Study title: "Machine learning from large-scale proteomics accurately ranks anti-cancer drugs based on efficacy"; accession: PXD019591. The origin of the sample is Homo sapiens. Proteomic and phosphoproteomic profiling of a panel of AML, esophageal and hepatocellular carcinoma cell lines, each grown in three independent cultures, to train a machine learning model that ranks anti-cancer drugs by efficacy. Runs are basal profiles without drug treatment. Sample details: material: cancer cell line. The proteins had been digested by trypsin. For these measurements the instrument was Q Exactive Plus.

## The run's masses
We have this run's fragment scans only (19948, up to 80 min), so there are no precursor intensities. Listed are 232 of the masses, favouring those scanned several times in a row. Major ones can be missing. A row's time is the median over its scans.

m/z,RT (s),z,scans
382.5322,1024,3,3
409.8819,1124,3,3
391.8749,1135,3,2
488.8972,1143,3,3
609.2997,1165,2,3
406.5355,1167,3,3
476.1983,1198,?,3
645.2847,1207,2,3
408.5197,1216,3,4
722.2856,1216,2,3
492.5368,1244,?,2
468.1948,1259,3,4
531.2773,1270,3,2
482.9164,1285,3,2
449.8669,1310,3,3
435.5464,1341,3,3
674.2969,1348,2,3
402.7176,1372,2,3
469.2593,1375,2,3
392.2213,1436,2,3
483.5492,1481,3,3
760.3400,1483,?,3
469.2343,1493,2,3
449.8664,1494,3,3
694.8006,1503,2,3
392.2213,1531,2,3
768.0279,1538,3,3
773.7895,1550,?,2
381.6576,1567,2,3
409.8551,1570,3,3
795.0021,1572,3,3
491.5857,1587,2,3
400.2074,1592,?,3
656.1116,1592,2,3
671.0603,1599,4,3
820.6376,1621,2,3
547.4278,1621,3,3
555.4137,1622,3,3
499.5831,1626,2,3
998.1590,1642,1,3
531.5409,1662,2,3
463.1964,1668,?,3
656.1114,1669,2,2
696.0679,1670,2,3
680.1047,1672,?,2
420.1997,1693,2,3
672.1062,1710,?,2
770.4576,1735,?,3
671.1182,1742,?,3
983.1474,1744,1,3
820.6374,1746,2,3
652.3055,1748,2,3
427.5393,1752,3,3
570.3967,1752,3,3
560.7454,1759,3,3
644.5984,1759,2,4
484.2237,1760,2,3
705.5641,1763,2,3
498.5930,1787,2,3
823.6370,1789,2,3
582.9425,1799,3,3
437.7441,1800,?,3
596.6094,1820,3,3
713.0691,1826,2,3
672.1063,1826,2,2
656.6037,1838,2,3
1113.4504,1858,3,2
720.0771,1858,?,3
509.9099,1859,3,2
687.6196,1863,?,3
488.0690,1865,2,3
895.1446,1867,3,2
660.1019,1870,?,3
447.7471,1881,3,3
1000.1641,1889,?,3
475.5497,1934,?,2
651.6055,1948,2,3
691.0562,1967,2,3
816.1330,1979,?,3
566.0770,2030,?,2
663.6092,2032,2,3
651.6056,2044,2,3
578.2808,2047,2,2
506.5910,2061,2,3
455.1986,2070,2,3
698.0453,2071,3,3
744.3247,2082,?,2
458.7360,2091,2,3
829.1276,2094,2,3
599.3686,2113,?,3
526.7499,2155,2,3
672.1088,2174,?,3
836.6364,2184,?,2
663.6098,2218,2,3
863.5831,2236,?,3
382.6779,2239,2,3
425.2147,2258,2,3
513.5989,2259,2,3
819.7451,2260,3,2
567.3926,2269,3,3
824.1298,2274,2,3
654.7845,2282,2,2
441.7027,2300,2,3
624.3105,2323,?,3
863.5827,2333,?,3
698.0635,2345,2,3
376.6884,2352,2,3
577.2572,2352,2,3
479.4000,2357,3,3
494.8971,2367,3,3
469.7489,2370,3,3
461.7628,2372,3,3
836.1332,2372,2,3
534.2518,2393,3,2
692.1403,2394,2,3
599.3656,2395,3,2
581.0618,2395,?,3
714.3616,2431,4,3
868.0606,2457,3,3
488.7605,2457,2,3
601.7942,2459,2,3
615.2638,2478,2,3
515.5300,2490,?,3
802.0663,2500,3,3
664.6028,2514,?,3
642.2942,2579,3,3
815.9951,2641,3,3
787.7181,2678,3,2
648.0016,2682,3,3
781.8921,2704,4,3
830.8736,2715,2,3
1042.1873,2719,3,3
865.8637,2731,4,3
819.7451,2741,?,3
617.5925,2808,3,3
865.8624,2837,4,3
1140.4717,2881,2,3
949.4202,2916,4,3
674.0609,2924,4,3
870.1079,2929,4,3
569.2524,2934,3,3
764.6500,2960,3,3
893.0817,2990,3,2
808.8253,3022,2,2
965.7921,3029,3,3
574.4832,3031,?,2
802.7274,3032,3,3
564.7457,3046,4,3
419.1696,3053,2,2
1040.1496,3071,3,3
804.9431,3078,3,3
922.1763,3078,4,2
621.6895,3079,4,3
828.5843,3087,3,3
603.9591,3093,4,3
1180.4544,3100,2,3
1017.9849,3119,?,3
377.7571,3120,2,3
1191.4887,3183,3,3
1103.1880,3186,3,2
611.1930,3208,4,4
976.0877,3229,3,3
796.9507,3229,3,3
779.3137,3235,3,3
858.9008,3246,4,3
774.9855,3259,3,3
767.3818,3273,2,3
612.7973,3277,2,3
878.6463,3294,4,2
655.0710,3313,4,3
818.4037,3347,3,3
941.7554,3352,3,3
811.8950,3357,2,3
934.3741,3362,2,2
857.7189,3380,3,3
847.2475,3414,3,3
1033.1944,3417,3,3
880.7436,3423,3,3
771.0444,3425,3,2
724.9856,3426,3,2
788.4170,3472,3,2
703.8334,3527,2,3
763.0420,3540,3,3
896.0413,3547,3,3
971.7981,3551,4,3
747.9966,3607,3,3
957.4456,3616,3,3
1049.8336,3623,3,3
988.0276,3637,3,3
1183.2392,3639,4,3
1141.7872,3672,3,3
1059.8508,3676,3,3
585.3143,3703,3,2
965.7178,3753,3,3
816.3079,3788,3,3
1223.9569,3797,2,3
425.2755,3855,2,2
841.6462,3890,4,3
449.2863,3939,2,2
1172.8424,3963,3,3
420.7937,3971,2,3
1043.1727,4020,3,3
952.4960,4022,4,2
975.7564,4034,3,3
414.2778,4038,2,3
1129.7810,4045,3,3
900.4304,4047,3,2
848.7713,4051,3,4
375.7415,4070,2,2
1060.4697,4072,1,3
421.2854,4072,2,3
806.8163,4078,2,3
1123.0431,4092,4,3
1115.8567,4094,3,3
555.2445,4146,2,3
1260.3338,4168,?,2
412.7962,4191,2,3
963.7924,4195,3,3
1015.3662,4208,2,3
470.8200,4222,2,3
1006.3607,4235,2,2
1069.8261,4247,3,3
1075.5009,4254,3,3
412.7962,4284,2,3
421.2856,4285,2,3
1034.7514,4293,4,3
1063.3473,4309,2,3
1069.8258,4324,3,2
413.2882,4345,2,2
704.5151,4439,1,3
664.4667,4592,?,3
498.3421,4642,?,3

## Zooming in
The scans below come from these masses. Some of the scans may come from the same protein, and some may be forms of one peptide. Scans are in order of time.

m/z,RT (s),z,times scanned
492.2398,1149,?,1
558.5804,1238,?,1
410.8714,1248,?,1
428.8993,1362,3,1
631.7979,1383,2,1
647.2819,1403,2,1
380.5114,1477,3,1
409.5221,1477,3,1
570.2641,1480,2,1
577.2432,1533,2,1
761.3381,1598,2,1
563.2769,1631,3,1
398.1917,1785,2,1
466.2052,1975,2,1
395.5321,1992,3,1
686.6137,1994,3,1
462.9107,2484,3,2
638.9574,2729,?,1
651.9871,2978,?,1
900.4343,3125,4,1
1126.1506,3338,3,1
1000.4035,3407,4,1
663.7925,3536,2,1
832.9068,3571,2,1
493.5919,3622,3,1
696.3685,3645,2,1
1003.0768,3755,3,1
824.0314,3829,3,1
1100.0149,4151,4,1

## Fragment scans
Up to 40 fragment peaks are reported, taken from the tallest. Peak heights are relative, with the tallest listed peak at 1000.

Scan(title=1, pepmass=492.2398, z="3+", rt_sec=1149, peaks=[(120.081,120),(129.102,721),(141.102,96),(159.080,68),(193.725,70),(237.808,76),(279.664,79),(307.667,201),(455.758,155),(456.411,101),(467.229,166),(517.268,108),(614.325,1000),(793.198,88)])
Best hit: KS[Phospho]PGDPAKPASSPR
Assignment confidence: 0.60
Other contenders: something unlisted [0.40]
Ions assigned:
mz,ion
517.268,y5
614.325,y6
307.667,y6²⁺
455.758,y9²⁺
467.229,b5-H3PO4

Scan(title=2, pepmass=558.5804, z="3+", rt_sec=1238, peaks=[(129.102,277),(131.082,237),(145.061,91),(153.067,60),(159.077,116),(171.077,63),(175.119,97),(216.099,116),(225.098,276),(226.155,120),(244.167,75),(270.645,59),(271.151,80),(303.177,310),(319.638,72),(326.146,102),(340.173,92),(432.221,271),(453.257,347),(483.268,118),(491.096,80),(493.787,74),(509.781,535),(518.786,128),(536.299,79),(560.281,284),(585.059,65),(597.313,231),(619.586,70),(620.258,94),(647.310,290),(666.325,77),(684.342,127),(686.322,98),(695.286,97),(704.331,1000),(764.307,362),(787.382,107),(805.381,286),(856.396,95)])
Best hit: RNS[Phospho]LSGSSTGSQEQR
Assignment confidence: 0.98
Ions assigned:
mz,ion
175.119,y1
303.177,y2
432.221,y3
560.281,y4
647.310,y5
704.331,y6
805.381,y7
271.151,b2
319.638,b5²⁺
695.286,b6
686.322,y6-H2O
340.173,b3-H3PO4
453.257,b4-H3PO4
620.258,b5-H2O
270.645,b5-H3PO4²⁺
597.313,b6-H3PO4
684.342,b7-H3PO4
764.307,b7-H2O
131.082,int. TG-CO
145.061,int. SG
159.077,int. TG
216.099,int. SQ

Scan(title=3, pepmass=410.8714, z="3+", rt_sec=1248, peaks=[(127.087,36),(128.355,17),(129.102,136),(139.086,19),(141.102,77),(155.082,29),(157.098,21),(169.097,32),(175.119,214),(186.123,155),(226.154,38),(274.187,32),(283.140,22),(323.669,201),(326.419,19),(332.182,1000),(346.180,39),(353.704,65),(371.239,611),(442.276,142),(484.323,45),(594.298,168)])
Best hit: KPNAGGS[Phospho]PAPVR
Assignment confidence: 0.99
Ions assigned:
mz,ion
175.119,y1
274.187,y2
371.239,y3
186.123,y3²⁺
442.276,y4
226.154,b2
594.298,b7-H3PO4
346.180,b8-H3PO4²⁺
141.102,int. PA-CO
169.097,int. PA
283.140,int. PNA

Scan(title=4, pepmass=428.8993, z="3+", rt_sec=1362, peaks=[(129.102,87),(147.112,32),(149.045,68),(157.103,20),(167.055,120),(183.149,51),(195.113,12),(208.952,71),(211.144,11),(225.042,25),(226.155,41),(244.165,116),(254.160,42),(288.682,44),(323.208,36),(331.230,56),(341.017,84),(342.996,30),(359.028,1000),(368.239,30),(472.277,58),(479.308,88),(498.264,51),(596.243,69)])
Best hit: RPPKPLGGGT[Phospho]PK
Assignment confidence: 0.99
Ions assigned:
mz,ion
147.112,y1
244.165,y2
596.243,y6
254.160,b2
479.308,b4
288.682,b5²⁺
129.102,y1-H2O
226.155,y2-H2O
498.264,y6-H3PO4
472.277,b10-H3PO4²⁺
323.208,int. PPK

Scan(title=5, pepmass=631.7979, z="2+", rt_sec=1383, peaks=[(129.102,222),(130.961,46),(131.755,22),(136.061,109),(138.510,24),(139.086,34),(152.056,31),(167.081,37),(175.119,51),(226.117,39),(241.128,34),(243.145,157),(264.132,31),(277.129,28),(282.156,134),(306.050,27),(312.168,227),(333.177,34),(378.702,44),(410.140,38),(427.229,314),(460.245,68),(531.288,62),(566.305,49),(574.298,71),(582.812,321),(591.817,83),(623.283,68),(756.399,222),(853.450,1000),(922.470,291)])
Best hit: KNS[Phospho]PPQAPSTR
Assignment confidence: 0.99
Ions assigned:
mz,ion
175.119,y1
531.288,y5
756.399,y7
378.702,y7²⁺
853.450,y8
427.229,y8²⁺
243.145,b2
410.140,b3
922.470,y9-H3PO4
226.117,b2-NH3
312.168,b3-H3PO4
582.812,precursor-H3PO4²⁺
623.283,precursor-NH3²⁺

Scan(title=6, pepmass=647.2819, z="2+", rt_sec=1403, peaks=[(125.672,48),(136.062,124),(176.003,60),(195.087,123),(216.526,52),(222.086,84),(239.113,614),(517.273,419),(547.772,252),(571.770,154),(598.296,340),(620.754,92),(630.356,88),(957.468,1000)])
Best hit: THGS[Phospho]NSLPSSAR
Assignment confidence: 0.60
Other contenders: THGSNS[Phospho]LPSSAR [0.25]
The site of the modification is ambiguous.
Ions assigned (top candidate):
mz,ion
517.273,y5
630.356,y6
239.113,b2
957.468,y10-H3PO4
547.772,y11-H3PO4²⁺
598.296,precursor-H3PO4²⁺
195.087,int. HG

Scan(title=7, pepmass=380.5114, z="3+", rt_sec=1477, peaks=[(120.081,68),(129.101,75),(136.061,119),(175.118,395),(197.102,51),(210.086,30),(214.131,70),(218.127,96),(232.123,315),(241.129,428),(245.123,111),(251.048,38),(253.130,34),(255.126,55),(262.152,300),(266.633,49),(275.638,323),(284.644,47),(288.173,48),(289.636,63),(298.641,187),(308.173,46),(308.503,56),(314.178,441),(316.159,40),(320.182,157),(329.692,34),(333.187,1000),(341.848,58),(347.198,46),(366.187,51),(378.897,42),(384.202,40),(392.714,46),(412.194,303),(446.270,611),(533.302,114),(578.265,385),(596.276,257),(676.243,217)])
Best hit: GRES[Phospho]PSLASR
Assignment confidence: 0.99
Ions assigned:
mz,ion
175.118,y1
262.152,y2
333.187,y3
446.270,y4
533.302,y5
214.131,b2
245.123,y2-NH3
316.159,y3-NH3
197.102,b2-NH3
412.194,b4-H3PO4
255.126,b5-H3PO4²⁺
596.276,b6-H3PO4
676.243,b6-H2O
298.641,b6-H3PO4²⁺

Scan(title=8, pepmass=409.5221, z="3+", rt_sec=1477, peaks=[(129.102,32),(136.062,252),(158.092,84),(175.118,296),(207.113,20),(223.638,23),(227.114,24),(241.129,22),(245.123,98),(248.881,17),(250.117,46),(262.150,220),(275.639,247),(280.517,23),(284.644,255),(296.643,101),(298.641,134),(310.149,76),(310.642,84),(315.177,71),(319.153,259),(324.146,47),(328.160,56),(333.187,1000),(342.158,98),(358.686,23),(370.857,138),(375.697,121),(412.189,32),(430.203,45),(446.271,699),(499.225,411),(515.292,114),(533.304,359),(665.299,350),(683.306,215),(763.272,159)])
Against scan 7, this peptide measures about 87.03 Da heavier. Recurring here: that scan's y1, y2, y3, y4 and y5.
Best hit: SGRES[Phospho]PSLASR
Assignment confidence: 0.98
Ions assigned:
mz,ion
175.118,y1
262.150,y2
333.187,y3
446.271,y4
223.638,y4²⁺
533.304,y5
430.203,b4
158.092,y1-NH3
245.123,y2-NH3
315.177,y3-H2O
515.292,y5-H2O
412.189,b4-H2O
499.225,b5-H3PO4
250.117,b5-H3PO4²⁺
298.641,b6-H3PO4²⁺
683.306,b7-H3PO4
763.272,b7-H2O
342.158,b7-H3PO4²⁺

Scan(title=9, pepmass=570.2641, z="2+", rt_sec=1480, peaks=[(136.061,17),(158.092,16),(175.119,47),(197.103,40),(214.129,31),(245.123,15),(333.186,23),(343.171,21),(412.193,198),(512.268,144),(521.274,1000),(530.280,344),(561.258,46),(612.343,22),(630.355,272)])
Same neutral mass as scan 7, in a different charge state and at about the same time. The peaks in common include scan 7's b2, y1 and y3.
Best hit: GRES[Phospho]PSLASR
Assignment confidence: 0.99
Ions assigned:
mz,ion
175.119,y1
333.186,y3
630.355,y6
214.129,b2
343.171,b3
158.092,y1-NH3
245.123,y2-NH3
612.343,y6-H2O
197.103,b2-NH3
412.193,b4-H3PO4
521.274,precursor-H3PO4²⁺
561.258,precursor-H2O²⁺

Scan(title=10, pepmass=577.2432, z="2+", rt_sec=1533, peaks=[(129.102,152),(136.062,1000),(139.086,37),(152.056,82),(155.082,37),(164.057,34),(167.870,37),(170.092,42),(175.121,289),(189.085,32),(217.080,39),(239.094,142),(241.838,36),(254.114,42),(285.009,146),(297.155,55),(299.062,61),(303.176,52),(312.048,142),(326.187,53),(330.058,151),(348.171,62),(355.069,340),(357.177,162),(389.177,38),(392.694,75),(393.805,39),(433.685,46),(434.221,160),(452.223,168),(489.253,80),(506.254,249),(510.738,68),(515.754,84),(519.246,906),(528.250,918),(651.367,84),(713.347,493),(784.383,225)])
Best hit: STT[Phospho]AHSWQR
Assignment confidence: 0.50
Other contenders: S[Phospho]TTAHSWQR [0.40]; ST[Phospho]TAHSWQR [0.05]
The site of the modification is ambiguous.
Ions assigned (top candidate):
mz,ion
175.121,y1
303.176,y2
489.253,y3
713.347,y5
357.177,y5²⁺
784.383,y6
392.694,y6²⁺
189.085,b2
348.171,y5-H2O²⁺
434.221,y7-H3PO4²⁺
528.250,precursor-H3PO4²⁺

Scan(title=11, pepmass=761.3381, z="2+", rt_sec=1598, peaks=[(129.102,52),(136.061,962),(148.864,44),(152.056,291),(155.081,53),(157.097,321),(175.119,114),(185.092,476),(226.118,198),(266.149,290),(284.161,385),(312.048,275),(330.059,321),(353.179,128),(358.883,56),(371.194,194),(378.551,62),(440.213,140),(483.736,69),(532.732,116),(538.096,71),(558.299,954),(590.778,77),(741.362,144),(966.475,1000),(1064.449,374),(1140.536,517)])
Best hit: SPVSSPQNS[Phospho]PGTQR
Assignment confidence: 0.99
Ions assigned:
mz,ion
175.119,y1
558.299,y5
1064.449,y9
532.732,y9²⁺
185.092,b2
284.161,b3
371.194,b4
741.362,y7-H3PO4
966.475,y9-H3PO4
483.736,y9-H3PO4²⁺
1140.536,y11-H3PO4
266.149,b3-H2O
353.179,b4-H2O
440.213,b5-H2O
157.097,a2
155.081,int. PG
226.118,int. PQ

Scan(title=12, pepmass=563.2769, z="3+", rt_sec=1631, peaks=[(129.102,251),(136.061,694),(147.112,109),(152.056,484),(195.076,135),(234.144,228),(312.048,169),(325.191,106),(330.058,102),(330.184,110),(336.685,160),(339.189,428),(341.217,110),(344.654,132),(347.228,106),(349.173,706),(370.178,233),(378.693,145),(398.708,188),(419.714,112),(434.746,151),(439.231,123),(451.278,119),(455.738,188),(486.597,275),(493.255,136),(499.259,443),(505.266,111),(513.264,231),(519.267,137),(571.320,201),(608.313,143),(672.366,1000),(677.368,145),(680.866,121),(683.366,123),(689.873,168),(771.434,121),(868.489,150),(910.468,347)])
Best hit: NPTRPSS[Phospho]PVTSHISK
Assignment confidence: 0.75
Other contenders: NPTRPS[Phospho]SPVTSHISK [0.15]; NPT[Phospho]RPSSPVTSHISK [0.05]
The site of the modification is ambiguous.
Ions assigned (top candidate):
mz,ion
147.112,y1
234.144,y2
347.228,y3
571.320,y5
672.366,y6
336.685,y6²⁺
771.434,y7
868.489,y8
434.746,y8²⁺
129.102,y1-H2O
689.873,y13-H3PO4²⁺
195.076,b2-NH3
439.231,int. TSHI

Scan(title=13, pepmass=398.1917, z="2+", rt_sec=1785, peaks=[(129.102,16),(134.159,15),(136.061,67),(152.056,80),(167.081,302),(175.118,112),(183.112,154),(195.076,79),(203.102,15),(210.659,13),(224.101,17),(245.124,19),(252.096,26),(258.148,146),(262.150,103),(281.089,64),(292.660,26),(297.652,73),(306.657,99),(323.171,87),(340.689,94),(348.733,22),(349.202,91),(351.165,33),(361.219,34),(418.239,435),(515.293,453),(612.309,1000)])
Best hit: LS[Phospho]PGVSR
Assignment confidence: 0.99
Ions assigned:
mz,ion
175.118,y1
262.150,y2
361.219,y3
418.239,y4
515.293,y5
258.148,y5²⁺
281.089,b2
245.124,y2-NH3
292.660,y6-H3PO4²⁺
183.112,b2-H3PO4
349.202,precursor-H3PO4²⁺

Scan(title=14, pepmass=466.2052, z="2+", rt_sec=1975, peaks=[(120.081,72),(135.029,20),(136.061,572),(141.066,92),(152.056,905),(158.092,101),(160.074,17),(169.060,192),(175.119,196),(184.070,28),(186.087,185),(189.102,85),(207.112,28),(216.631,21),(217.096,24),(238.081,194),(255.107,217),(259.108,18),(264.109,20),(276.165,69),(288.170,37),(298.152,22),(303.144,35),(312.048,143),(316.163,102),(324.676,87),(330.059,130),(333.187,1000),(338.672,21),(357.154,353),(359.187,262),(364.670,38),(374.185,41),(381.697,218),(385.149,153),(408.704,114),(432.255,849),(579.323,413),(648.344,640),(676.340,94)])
Best hit: ANS[Phospho]FVGTR
Assignment confidence: 0.99
Ions assigned:
mz,ion
175.119,y1
276.165,y2
333.187,y3
432.255,y4
216.631,y4²⁺
579.323,y5
186.087,b2
316.163,y3-NH3
648.344,y6-H3PO4
324.676,y6-H3PO4²⁺
381.697,y7-H3PO4²⁺
169.060,b2-NH3
255.107,b3-H3PO4
158.092,a2
120.081,F immonium

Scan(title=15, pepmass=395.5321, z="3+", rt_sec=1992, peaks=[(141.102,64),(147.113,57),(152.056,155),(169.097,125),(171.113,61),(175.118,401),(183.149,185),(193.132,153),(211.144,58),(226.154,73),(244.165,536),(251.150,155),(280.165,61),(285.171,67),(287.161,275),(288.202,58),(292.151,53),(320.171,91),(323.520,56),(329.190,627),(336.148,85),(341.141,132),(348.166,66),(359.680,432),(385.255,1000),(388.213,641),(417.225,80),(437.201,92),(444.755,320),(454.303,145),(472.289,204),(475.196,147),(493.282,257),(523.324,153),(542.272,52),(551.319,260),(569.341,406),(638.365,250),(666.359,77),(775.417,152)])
Best hit: TPLHS[Phospho]PSPIR
Assignment confidence: 0.99
Ions assigned:
mz,ion
175.118,y1
288.202,y2
385.255,y3
193.132,y3²⁺
472.289,y4
569.341,y5
285.171,y5²⁺
437.201,y7²⁺
542.272,y9²⁺
551.319,y5-H2O
638.365,y6-H3PO4
775.417,y7-H3PO4
388.213,y7-H3PO4²⁺
444.755,y8-H3PO4²⁺
493.282,y9-H3PO4²⁺
171.113,a2
183.149,int. PL-CO
211.144,int. PL
251.150,int. LH

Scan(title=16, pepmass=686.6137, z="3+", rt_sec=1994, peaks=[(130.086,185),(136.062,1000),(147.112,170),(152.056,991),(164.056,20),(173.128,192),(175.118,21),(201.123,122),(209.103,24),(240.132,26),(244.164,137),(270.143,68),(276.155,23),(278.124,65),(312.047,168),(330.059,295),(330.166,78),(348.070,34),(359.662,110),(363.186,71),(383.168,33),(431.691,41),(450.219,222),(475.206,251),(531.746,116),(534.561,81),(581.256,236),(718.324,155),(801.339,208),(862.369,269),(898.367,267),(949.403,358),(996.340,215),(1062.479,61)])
Best hit: LSSAHS[Phospho]MSDLSGSHMSSEK
Assignment confidence: 0.65
Other contenders: LSSAHSMS[Phospho]DLSGSHMSSEK [0.20]; LSS[Phospho]AHSMSDLSGSHMSSEK [0.10]
The site of the modification is ambiguous.
Ions assigned (top candidate):
mz,ion
147.112,y1
276.155,y2
363.186,y3
450.219,y4
581.256,y5
718.324,y6
359.662,y6²⁺
862.369,y8
431.691,y8²⁺
949.403,y9
475.206,y9²⁺
1062.479,y10
531.746,y10²⁺
201.123,b2
996.340,b9
130.086,y1-NH3
801.339,y15-H3PO4²⁺
270.143,b3-H2O
898.367,b9-H3PO4
173.128,a2
209.103,int. AH
383.168,int. SSAH

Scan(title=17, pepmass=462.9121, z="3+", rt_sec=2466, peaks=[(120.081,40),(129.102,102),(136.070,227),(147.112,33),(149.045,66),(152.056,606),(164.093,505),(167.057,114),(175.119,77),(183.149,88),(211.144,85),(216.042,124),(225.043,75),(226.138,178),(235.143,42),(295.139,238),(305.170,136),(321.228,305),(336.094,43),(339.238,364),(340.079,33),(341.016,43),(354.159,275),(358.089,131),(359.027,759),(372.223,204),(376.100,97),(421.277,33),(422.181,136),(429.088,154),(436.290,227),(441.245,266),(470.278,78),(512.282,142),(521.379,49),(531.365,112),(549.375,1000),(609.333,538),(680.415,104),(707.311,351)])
Best hit: KPIPIMPAS[Phospho]PQK
Assignment confidence: 0.99
Ions assigned:
mz,ion
147.112,y1
372.223,y3
707.311,y6
354.159,y6²⁺
339.238,b3
436.290,b4
549.375,b5
680.415,b6
129.102,y1-H2O
441.245,y4-H3PO4
512.282,y5-H3PO4
609.333,y6-H3PO4
305.170,y6-H3PO4²⁺
321.228,b3-H2O
531.365,b5-H2O
521.379,a5
183.149,int. PI-CO
211.144,int. PI
336.094,int. PAS[Phospho]
421.277,int. PIPI

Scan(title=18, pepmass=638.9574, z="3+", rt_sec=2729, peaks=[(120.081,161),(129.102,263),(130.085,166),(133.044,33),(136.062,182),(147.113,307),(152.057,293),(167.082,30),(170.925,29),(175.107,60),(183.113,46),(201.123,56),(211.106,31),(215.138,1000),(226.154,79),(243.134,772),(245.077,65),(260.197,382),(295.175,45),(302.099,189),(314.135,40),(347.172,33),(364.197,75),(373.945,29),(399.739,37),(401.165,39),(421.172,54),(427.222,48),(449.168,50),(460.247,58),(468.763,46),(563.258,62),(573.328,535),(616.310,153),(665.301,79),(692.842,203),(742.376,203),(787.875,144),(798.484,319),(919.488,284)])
Best hit: IEVDEGFC[Carbamidomethyl]S[Phospho]PKPSEIK
Assignment confidence: 0.90
Ions assigned:
mz,ion
147.113,y1
260.197,y2
573.328,y5
798.484,y7
399.739,y7²⁺
563.258,y9²⁺
665.301,y11²⁺
243.134,b2
129.102,y1-H2O
130.085,y1-NH3
616.310,y11-H3PO4²⁺
787.875,y14-H3PO4²⁺
215.138,a2
226.154,int. PK
245.077,int. DE
302.099,int. DEG
314.135,int. PSE
401.165,int. VDEG
427.222,int. PSEI
449.168,int. DEGF
120.081,F immonium
133.044,C(cam) immonium

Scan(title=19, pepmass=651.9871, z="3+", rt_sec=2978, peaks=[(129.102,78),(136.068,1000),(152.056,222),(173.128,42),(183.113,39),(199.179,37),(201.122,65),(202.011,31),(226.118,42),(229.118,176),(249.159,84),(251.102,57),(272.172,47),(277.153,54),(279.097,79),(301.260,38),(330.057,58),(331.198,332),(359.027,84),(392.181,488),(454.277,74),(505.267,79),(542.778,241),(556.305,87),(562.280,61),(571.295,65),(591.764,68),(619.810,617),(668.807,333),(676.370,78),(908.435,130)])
Best hit: IDYLLPGPGPAHS[Phospho]PQPSK
Assignment confidence: 0.90
Ions assigned:
mz,ion
331.198,y3
556.305,y5
591.764,y11²⁺
668.807,y13²⁺
229.118,b2
392.181,b3
505.267,b4
129.102,y1-H2O
542.778,y11-H3PO4²⁺
571.295,y12-H3PO4²⁺
619.810,y13-H3PO4²⁺
676.370,y14-H3PO4²⁺
201.122,a2
226.118,int. PQ
249.159,int. YL-CO
251.102,int. DY-CO
277.153,int. YL
279.097,int. DY

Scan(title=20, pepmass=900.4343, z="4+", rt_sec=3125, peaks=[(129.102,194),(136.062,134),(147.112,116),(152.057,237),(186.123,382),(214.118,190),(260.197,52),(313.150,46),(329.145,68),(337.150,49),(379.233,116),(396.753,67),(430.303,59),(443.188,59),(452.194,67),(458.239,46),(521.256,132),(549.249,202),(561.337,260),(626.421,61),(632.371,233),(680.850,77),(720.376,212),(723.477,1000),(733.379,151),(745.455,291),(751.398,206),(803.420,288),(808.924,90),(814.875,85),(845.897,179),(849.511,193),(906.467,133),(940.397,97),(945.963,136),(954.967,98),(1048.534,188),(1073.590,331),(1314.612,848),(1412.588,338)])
Best hit: EDKPPLAPSGGTEGPEQPPPPC[Carbamidomethyl]PSQTGS[Phospho]PPVGLIK
Assignment confidence: 0.90
Ions assigned:
mz,ion
147.112,y1
260.197,y2
430.303,y4
626.421,y6
723.477,y7
1048.534,y10
680.850,y13²⁺
954.967,y18²⁺
751.398,b7
845.897,b17²⁺
129.102,y1-H2O
396.753,y8-H3PO4²⁺
849.511,y9-H3PO4
808.924,y16-H3PO4²⁺
945.963,y18-H2O²⁺
733.379,b7-H2O
313.150,int. PSQ
379.233,int. PPLA
452.194,int. PPPC[Carbamidomethyl]
549.249,int. PPPPC[Carbamidomethyl]

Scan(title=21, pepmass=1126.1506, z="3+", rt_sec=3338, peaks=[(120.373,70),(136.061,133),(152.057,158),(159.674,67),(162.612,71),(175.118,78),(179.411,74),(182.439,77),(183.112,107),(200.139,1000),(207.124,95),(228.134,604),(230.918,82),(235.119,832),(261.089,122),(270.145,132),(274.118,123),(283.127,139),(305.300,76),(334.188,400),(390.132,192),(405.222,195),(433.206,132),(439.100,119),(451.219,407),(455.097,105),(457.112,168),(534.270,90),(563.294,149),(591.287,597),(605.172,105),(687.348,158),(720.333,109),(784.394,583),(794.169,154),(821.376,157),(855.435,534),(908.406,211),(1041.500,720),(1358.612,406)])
Best hit: NIMTQQKDS[Phospho]FEMEEVQSTEGEAPHVPATY
Assignment confidence: 0.50
Other contenders: NIMT[Phospho]QQKDSFEMEEVQSTEGEAPHVPATY [0.35]
The site of the modification is ambiguous.
Ions assigned (top candidate):
mz,ion
283.127,y2
451.219,y4
687.348,y6
784.394,y7
855.435,y8
1041.500,y10
1358.612,y13
228.134,b2
433.206,y4-H2O
200.139,a2
207.124,int. PH-CO
235.119,int. PH
261.089,int. EM
270.145,int. PAT
334.188,int. PHV
390.132,int. EME
405.222,int. APHV

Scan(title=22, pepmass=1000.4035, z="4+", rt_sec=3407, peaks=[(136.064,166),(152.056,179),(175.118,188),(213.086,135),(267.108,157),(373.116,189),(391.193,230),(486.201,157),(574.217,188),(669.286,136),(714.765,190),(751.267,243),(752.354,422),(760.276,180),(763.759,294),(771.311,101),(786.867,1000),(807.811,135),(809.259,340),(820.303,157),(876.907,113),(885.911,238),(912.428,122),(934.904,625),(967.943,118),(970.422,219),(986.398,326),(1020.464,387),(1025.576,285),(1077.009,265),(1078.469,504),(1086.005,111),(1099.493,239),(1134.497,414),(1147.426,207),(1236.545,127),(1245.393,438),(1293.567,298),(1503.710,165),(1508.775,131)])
Best hit: HETS[Phospho]DHEAEEPDC[Carbamidomethyl]IISEAPTS[Phospho]PLGHLTSEYDTDR
Assignment confidence: 0.55
Other contenders: HET[Phospho]SDHEAEEPDC[Carbamidomethyl]IISEAPTS[Phospho]PLGHLTSEYDTDR [0.35]
The site of the modification is ambiguous.
Ions assigned (top candidate):
mz,ion
175.118,y1
391.193,y3
669.286,y5
986.398,y8
1099.493,y9
1236.545,y10
1293.567,y11
1503.710,y13
752.354,y13²⁺
934.904,y16²⁺
970.422,y17²⁺
1078.469,y19²⁺
267.108,b2
1245.393,b10
809.259,b13²⁺
786.867,y14-H3PO4²⁺
885.911,y16-H3PO4²⁺
1086.005,y20-H3PO4²⁺
1147.426,b10-H3PO4
574.217,b10-H3PO4²⁺
760.276,b13-H3PO4²⁺
213.086,int. PD
373.116,int. PDC[Carbamidomethyl]
486.201,int. PDC[Carbamidomethyl]I

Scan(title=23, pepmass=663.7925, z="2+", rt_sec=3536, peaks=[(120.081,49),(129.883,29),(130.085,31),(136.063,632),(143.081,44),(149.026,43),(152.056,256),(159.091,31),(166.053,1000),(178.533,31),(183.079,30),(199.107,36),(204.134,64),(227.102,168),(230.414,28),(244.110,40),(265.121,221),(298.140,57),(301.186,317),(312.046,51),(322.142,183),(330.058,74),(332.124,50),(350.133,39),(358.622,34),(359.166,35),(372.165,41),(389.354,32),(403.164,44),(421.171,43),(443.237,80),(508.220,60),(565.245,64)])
Best hit: unassigned

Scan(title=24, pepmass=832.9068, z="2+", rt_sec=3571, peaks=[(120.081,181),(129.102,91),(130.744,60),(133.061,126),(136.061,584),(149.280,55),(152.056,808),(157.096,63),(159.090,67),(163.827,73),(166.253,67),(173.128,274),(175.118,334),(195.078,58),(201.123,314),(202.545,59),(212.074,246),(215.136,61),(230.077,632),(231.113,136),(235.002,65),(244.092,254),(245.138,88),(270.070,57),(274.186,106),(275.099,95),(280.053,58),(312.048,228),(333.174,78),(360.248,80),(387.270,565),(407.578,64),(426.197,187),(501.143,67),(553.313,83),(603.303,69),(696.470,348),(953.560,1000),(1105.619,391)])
Best hit: SLDQTS[Phospho]PC[Carbamidomethyl]PLVLVR
Assignment confidence: 0.70
Other contenders: SLDQT[Phospho]SPC[Carbamidomethyl]PLVLVR [0.20]
The site of the modification is ambiguous.
Ions assigned (top candidate):
mz,ion
175.118,y1
274.186,y2
387.270,y3
696.470,y6
953.560,y8
201.123,b2
426.197,b4-H2O
173.128,a2

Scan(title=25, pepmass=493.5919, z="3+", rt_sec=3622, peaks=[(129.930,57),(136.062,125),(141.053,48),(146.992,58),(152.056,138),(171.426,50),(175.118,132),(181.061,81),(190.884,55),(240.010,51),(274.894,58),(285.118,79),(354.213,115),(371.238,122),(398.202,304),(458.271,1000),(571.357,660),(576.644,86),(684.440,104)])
Best hit: S[Phospho]QSLPTTLLSPVR
Assignment confidence: 0.65
Other contenders: SQS[Phospho]LPTTLLSPVR [0.35]
The site of the modification is ambiguous.
Ions assigned (top candidate):
mz,ion
175.118,y1
371.238,y3
458.271,y4
571.357,y5
684.440,y6
354.213,y3-NH3
285.118,b3-H3PO4
398.202,b4-H3PO4

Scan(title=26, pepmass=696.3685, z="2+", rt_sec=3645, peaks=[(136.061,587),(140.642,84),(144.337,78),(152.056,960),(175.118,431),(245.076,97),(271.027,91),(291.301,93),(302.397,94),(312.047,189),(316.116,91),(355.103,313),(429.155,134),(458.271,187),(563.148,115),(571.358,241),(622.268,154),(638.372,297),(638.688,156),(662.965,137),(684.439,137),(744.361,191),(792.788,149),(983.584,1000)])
Best hit: QS[Phospho]LPTTLLSPVR
Assignment confidence: 0.90
Ions assigned:
mz,ion
175.118,y1
458.271,y4
571.358,y5
684.439,y6
983.584,y9

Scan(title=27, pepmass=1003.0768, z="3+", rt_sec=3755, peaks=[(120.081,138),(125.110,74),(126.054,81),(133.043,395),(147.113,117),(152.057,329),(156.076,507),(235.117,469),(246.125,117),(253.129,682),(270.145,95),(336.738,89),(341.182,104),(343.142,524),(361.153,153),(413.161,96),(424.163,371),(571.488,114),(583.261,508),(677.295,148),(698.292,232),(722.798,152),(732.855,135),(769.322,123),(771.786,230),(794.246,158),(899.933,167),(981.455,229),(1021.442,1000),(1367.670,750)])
Best hit: LSC[Carbamidomethyl]LFAGPHSTLT[Phospho]PPC[Carbamidomethyl]S[Phospho]PPEDGLC[Carbamidomethyl]PH
Assignment confidence: 0.40
Other contenders: LSC[Carbamidomethyl]LFAGPHS[Phospho]TLTPPC[Carbamidomethyl]S[Phospho]PPEDGLC[Carbamidomethyl]PH [0.30]; LSC[Carbamidomethyl]LFAGPHST[Phospho]LTPPC[Carbamidomethyl]S[Phospho]PPEDGLC[Carbamidomethyl]PH [0.20]; something unlisted [0.10]
The site of the modification is ambiguous.
Ions assigned (top candidate):
mz,ion
156.076,y1
253.129,y2
413.161,y3
583.261,y5
698.292,y6
1021.442,y9
771.786,y13²⁺
361.153,b3
235.117,y2-H2O
722.798,y13-H3PO4²⁺
343.142,b3-H2O
1367.670,b13-H3PO4
120.081,F immonium
133.043,C(cam) immonium

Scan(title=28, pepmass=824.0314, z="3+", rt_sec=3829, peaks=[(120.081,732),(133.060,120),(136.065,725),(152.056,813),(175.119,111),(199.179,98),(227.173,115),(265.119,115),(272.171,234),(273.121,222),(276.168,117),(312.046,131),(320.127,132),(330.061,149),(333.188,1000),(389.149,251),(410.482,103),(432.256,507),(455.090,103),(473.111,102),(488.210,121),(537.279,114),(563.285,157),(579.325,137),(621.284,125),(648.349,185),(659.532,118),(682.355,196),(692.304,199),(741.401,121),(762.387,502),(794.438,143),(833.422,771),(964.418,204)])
Against scan 14, the neutral mass is about 1538.68 Da heavier. Shared peaks include scan 14's y1, y2, y3, y4 and y5.
Best hit: LC[Carbamidomethyl]DFGVSGQLIDSM[Oxidation]ANS[Phospho]FVGTR
Assignment confidence: 0.99
Ions assigned:
mz,ion
175.119,y1
276.168,y2
333.188,y3
432.256,y4
579.325,y5
389.149,b3
692.304,b6
964.418,b9
648.349,y6-H3PO4
762.387,y7-H3PO4
833.422,y8-H3PO4
199.179,int. LI-CO
227.173,int. LI
273.121,int. SGQ
120.081,F immonium

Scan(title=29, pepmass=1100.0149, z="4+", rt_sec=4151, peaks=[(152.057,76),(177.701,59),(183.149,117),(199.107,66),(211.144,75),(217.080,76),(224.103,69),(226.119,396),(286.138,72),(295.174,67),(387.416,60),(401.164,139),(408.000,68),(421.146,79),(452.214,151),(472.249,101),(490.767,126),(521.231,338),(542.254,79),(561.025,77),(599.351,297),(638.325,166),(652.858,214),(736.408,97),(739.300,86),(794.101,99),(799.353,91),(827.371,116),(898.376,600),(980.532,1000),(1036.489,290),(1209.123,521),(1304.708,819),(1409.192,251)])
Best hit: S[Phospho]PGVEWEMPLATDSPTSDPTEVVNGISSQPQVPFHPNLQK via the M+1 peak
Assignment confidence: 0.55
Other contenders: something unlisted [0.45]
Ions assigned:
mz,ion
599.351,y5
736.408,y6
980.532,y8
490.767,y8²⁺
1304.708,y11
652.858,y11²⁺
421.146,b4
224.103,b3-H3PO4
452.214,b5-H3PO4
898.376,b8-H3PO4
183.149,int. PL-CO
199.107,int. PT
211.144,int. PL
217.080,int. TD
226.119,int. QP
286.138,int. GVE
401.164,int. TDSP

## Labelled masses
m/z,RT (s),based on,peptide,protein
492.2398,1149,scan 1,KS[Phospho]PGDPAKPASSPR (uncertain),"HJURP, if the peptide is right"
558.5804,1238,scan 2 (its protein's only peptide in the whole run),RNS[Phospho]LSGSSTGSQEQR,WNK4 (rests on one peptide)
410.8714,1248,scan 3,KPNAGGS[Phospho]PAPVR,MAP7D1
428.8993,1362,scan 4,RPPKPLGGGT[Phospho]PK,PDS5B
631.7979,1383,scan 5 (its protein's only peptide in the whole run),KNS[Phospho]PPQAPSTR,STK11IP (rests on one peptide)
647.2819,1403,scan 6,THGS[Phospho]NSLPSSAR (site uncertain),DLG5
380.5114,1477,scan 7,GRES[Phospho]PSLASR,ATXN2L
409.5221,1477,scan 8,SGRES[Phospho]PSLASR,ATXN2L
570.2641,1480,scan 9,GRES[Phospho]PSLASR,ATXN2L
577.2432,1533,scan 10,STT[Phospho]AHSWQR (site uncertain),GPATCH8
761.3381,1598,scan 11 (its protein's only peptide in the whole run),SPVSSPQNS[Phospho]PGTQR,HECW2 (rests on one peptide)
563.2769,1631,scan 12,NPTRPSS[Phospho]PVTSHISK (site uncertain),BAP1
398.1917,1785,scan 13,LS[Phospho]PGVSR,ACIN1
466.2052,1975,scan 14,ANS[Phospho]FVGTR,MAP2K2 (or a close relative)
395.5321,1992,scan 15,TPLHS[Phospho]PSPIR,BAG3
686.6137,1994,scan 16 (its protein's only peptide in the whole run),LSSAHS[Phospho]MSDLSGSHMSSEK (site uncertain),RAB11FIP2 (rests on one peptide)
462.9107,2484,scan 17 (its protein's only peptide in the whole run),KPIPIMPAS[Phospho]PQK,DNM1L (rests on one peptide)
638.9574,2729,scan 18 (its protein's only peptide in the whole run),IEVDEGFC[Carbamidomethyl]S[Phospho]PKPSEIK,MED13 (rests on one peptide)
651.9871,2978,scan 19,IDYLLPGPGPAHS[Phospho]PQPSK,DLG5
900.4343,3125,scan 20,EDKPPLAPSGGTEGPEQPPPPC[Carbamidomethyl]PSQTGS[Phospho]PPVGLIK,ATXN2L
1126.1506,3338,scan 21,NIMTQQKDS[Phospho]FEMEEVQSTEGEAPHVPATY (site uncertain),ITPRID2
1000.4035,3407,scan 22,HETS[Phospho]DHEAEEPDC[Carbamidomethyl]IISEAPTS[Phospho]PLGHLTSEYDTDR (site uncertain),DNMBP
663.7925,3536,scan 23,unlabelled,-
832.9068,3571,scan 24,SLDQTS[Phospho]PC[Carbamidomethyl]PLVLVR (site uncertain),DNMBP
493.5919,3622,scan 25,S[Phospho]QSLPTTLLSPVR (site uncertain),ITPRID2
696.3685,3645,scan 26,QS[Phospho]LPTTLLSPVR,ITPRID2
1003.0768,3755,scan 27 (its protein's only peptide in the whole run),LSC[Carbamidomethyl]LFAGPHSTLT[Phospho]PPC[Carbamidomethyl]S[Phospho]PPEDGLC[Carbamidomethyl]PH (site uncertain),SNX8 (rests on one peptide)
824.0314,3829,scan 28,LC[Carbamidomethyl]DFGVSGQLIDSM[Oxidation]ANS[Phospho]FVGTR,MAP2K2 (or a close relative)
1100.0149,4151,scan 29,S[Phospho]PGVEWEMPLATDSPTSDPTEVVNGISSQPQVPFHPNLQK via the M+1 peak (uncertain),"DNMBP, if the peptide is right"

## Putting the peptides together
- Scans 6 and 19: 2 peptides of Disks large homolog 5 (DLG5, Q8TDM6). These scans cover residues 988-1005 and 1249-1260 of its 1919 residues.
- Scans 7, 8, 9 and 20: 3 peptides of Ataxin-2-like protein (ATXN2L, Q8WWM7). These scans cover residues 335-345 and 607-641 of its 1075 residues.
- Scans 14 and 28: 2 peptides of Dual specificity mitogen-activated protein kinase kinase 2 (MAP2K2, P36507). These scans cover residues 210-231 of its 400 residues. Each could also come from a close relative.
- Scans 21, 25 and 26: 3 peptides of Protein ITPRID2 (ITPRID2, P28290). These scans cover residues 458-486 and 737-749 of its 1259 residues.
- Scans 22 and 24: 2 peptides of Dynamin-binding protein (DNMBP, Q6XZF7). These scans cover residues 339-372 and 684-697 of its 1577 residues. Scan 29 may belong here too.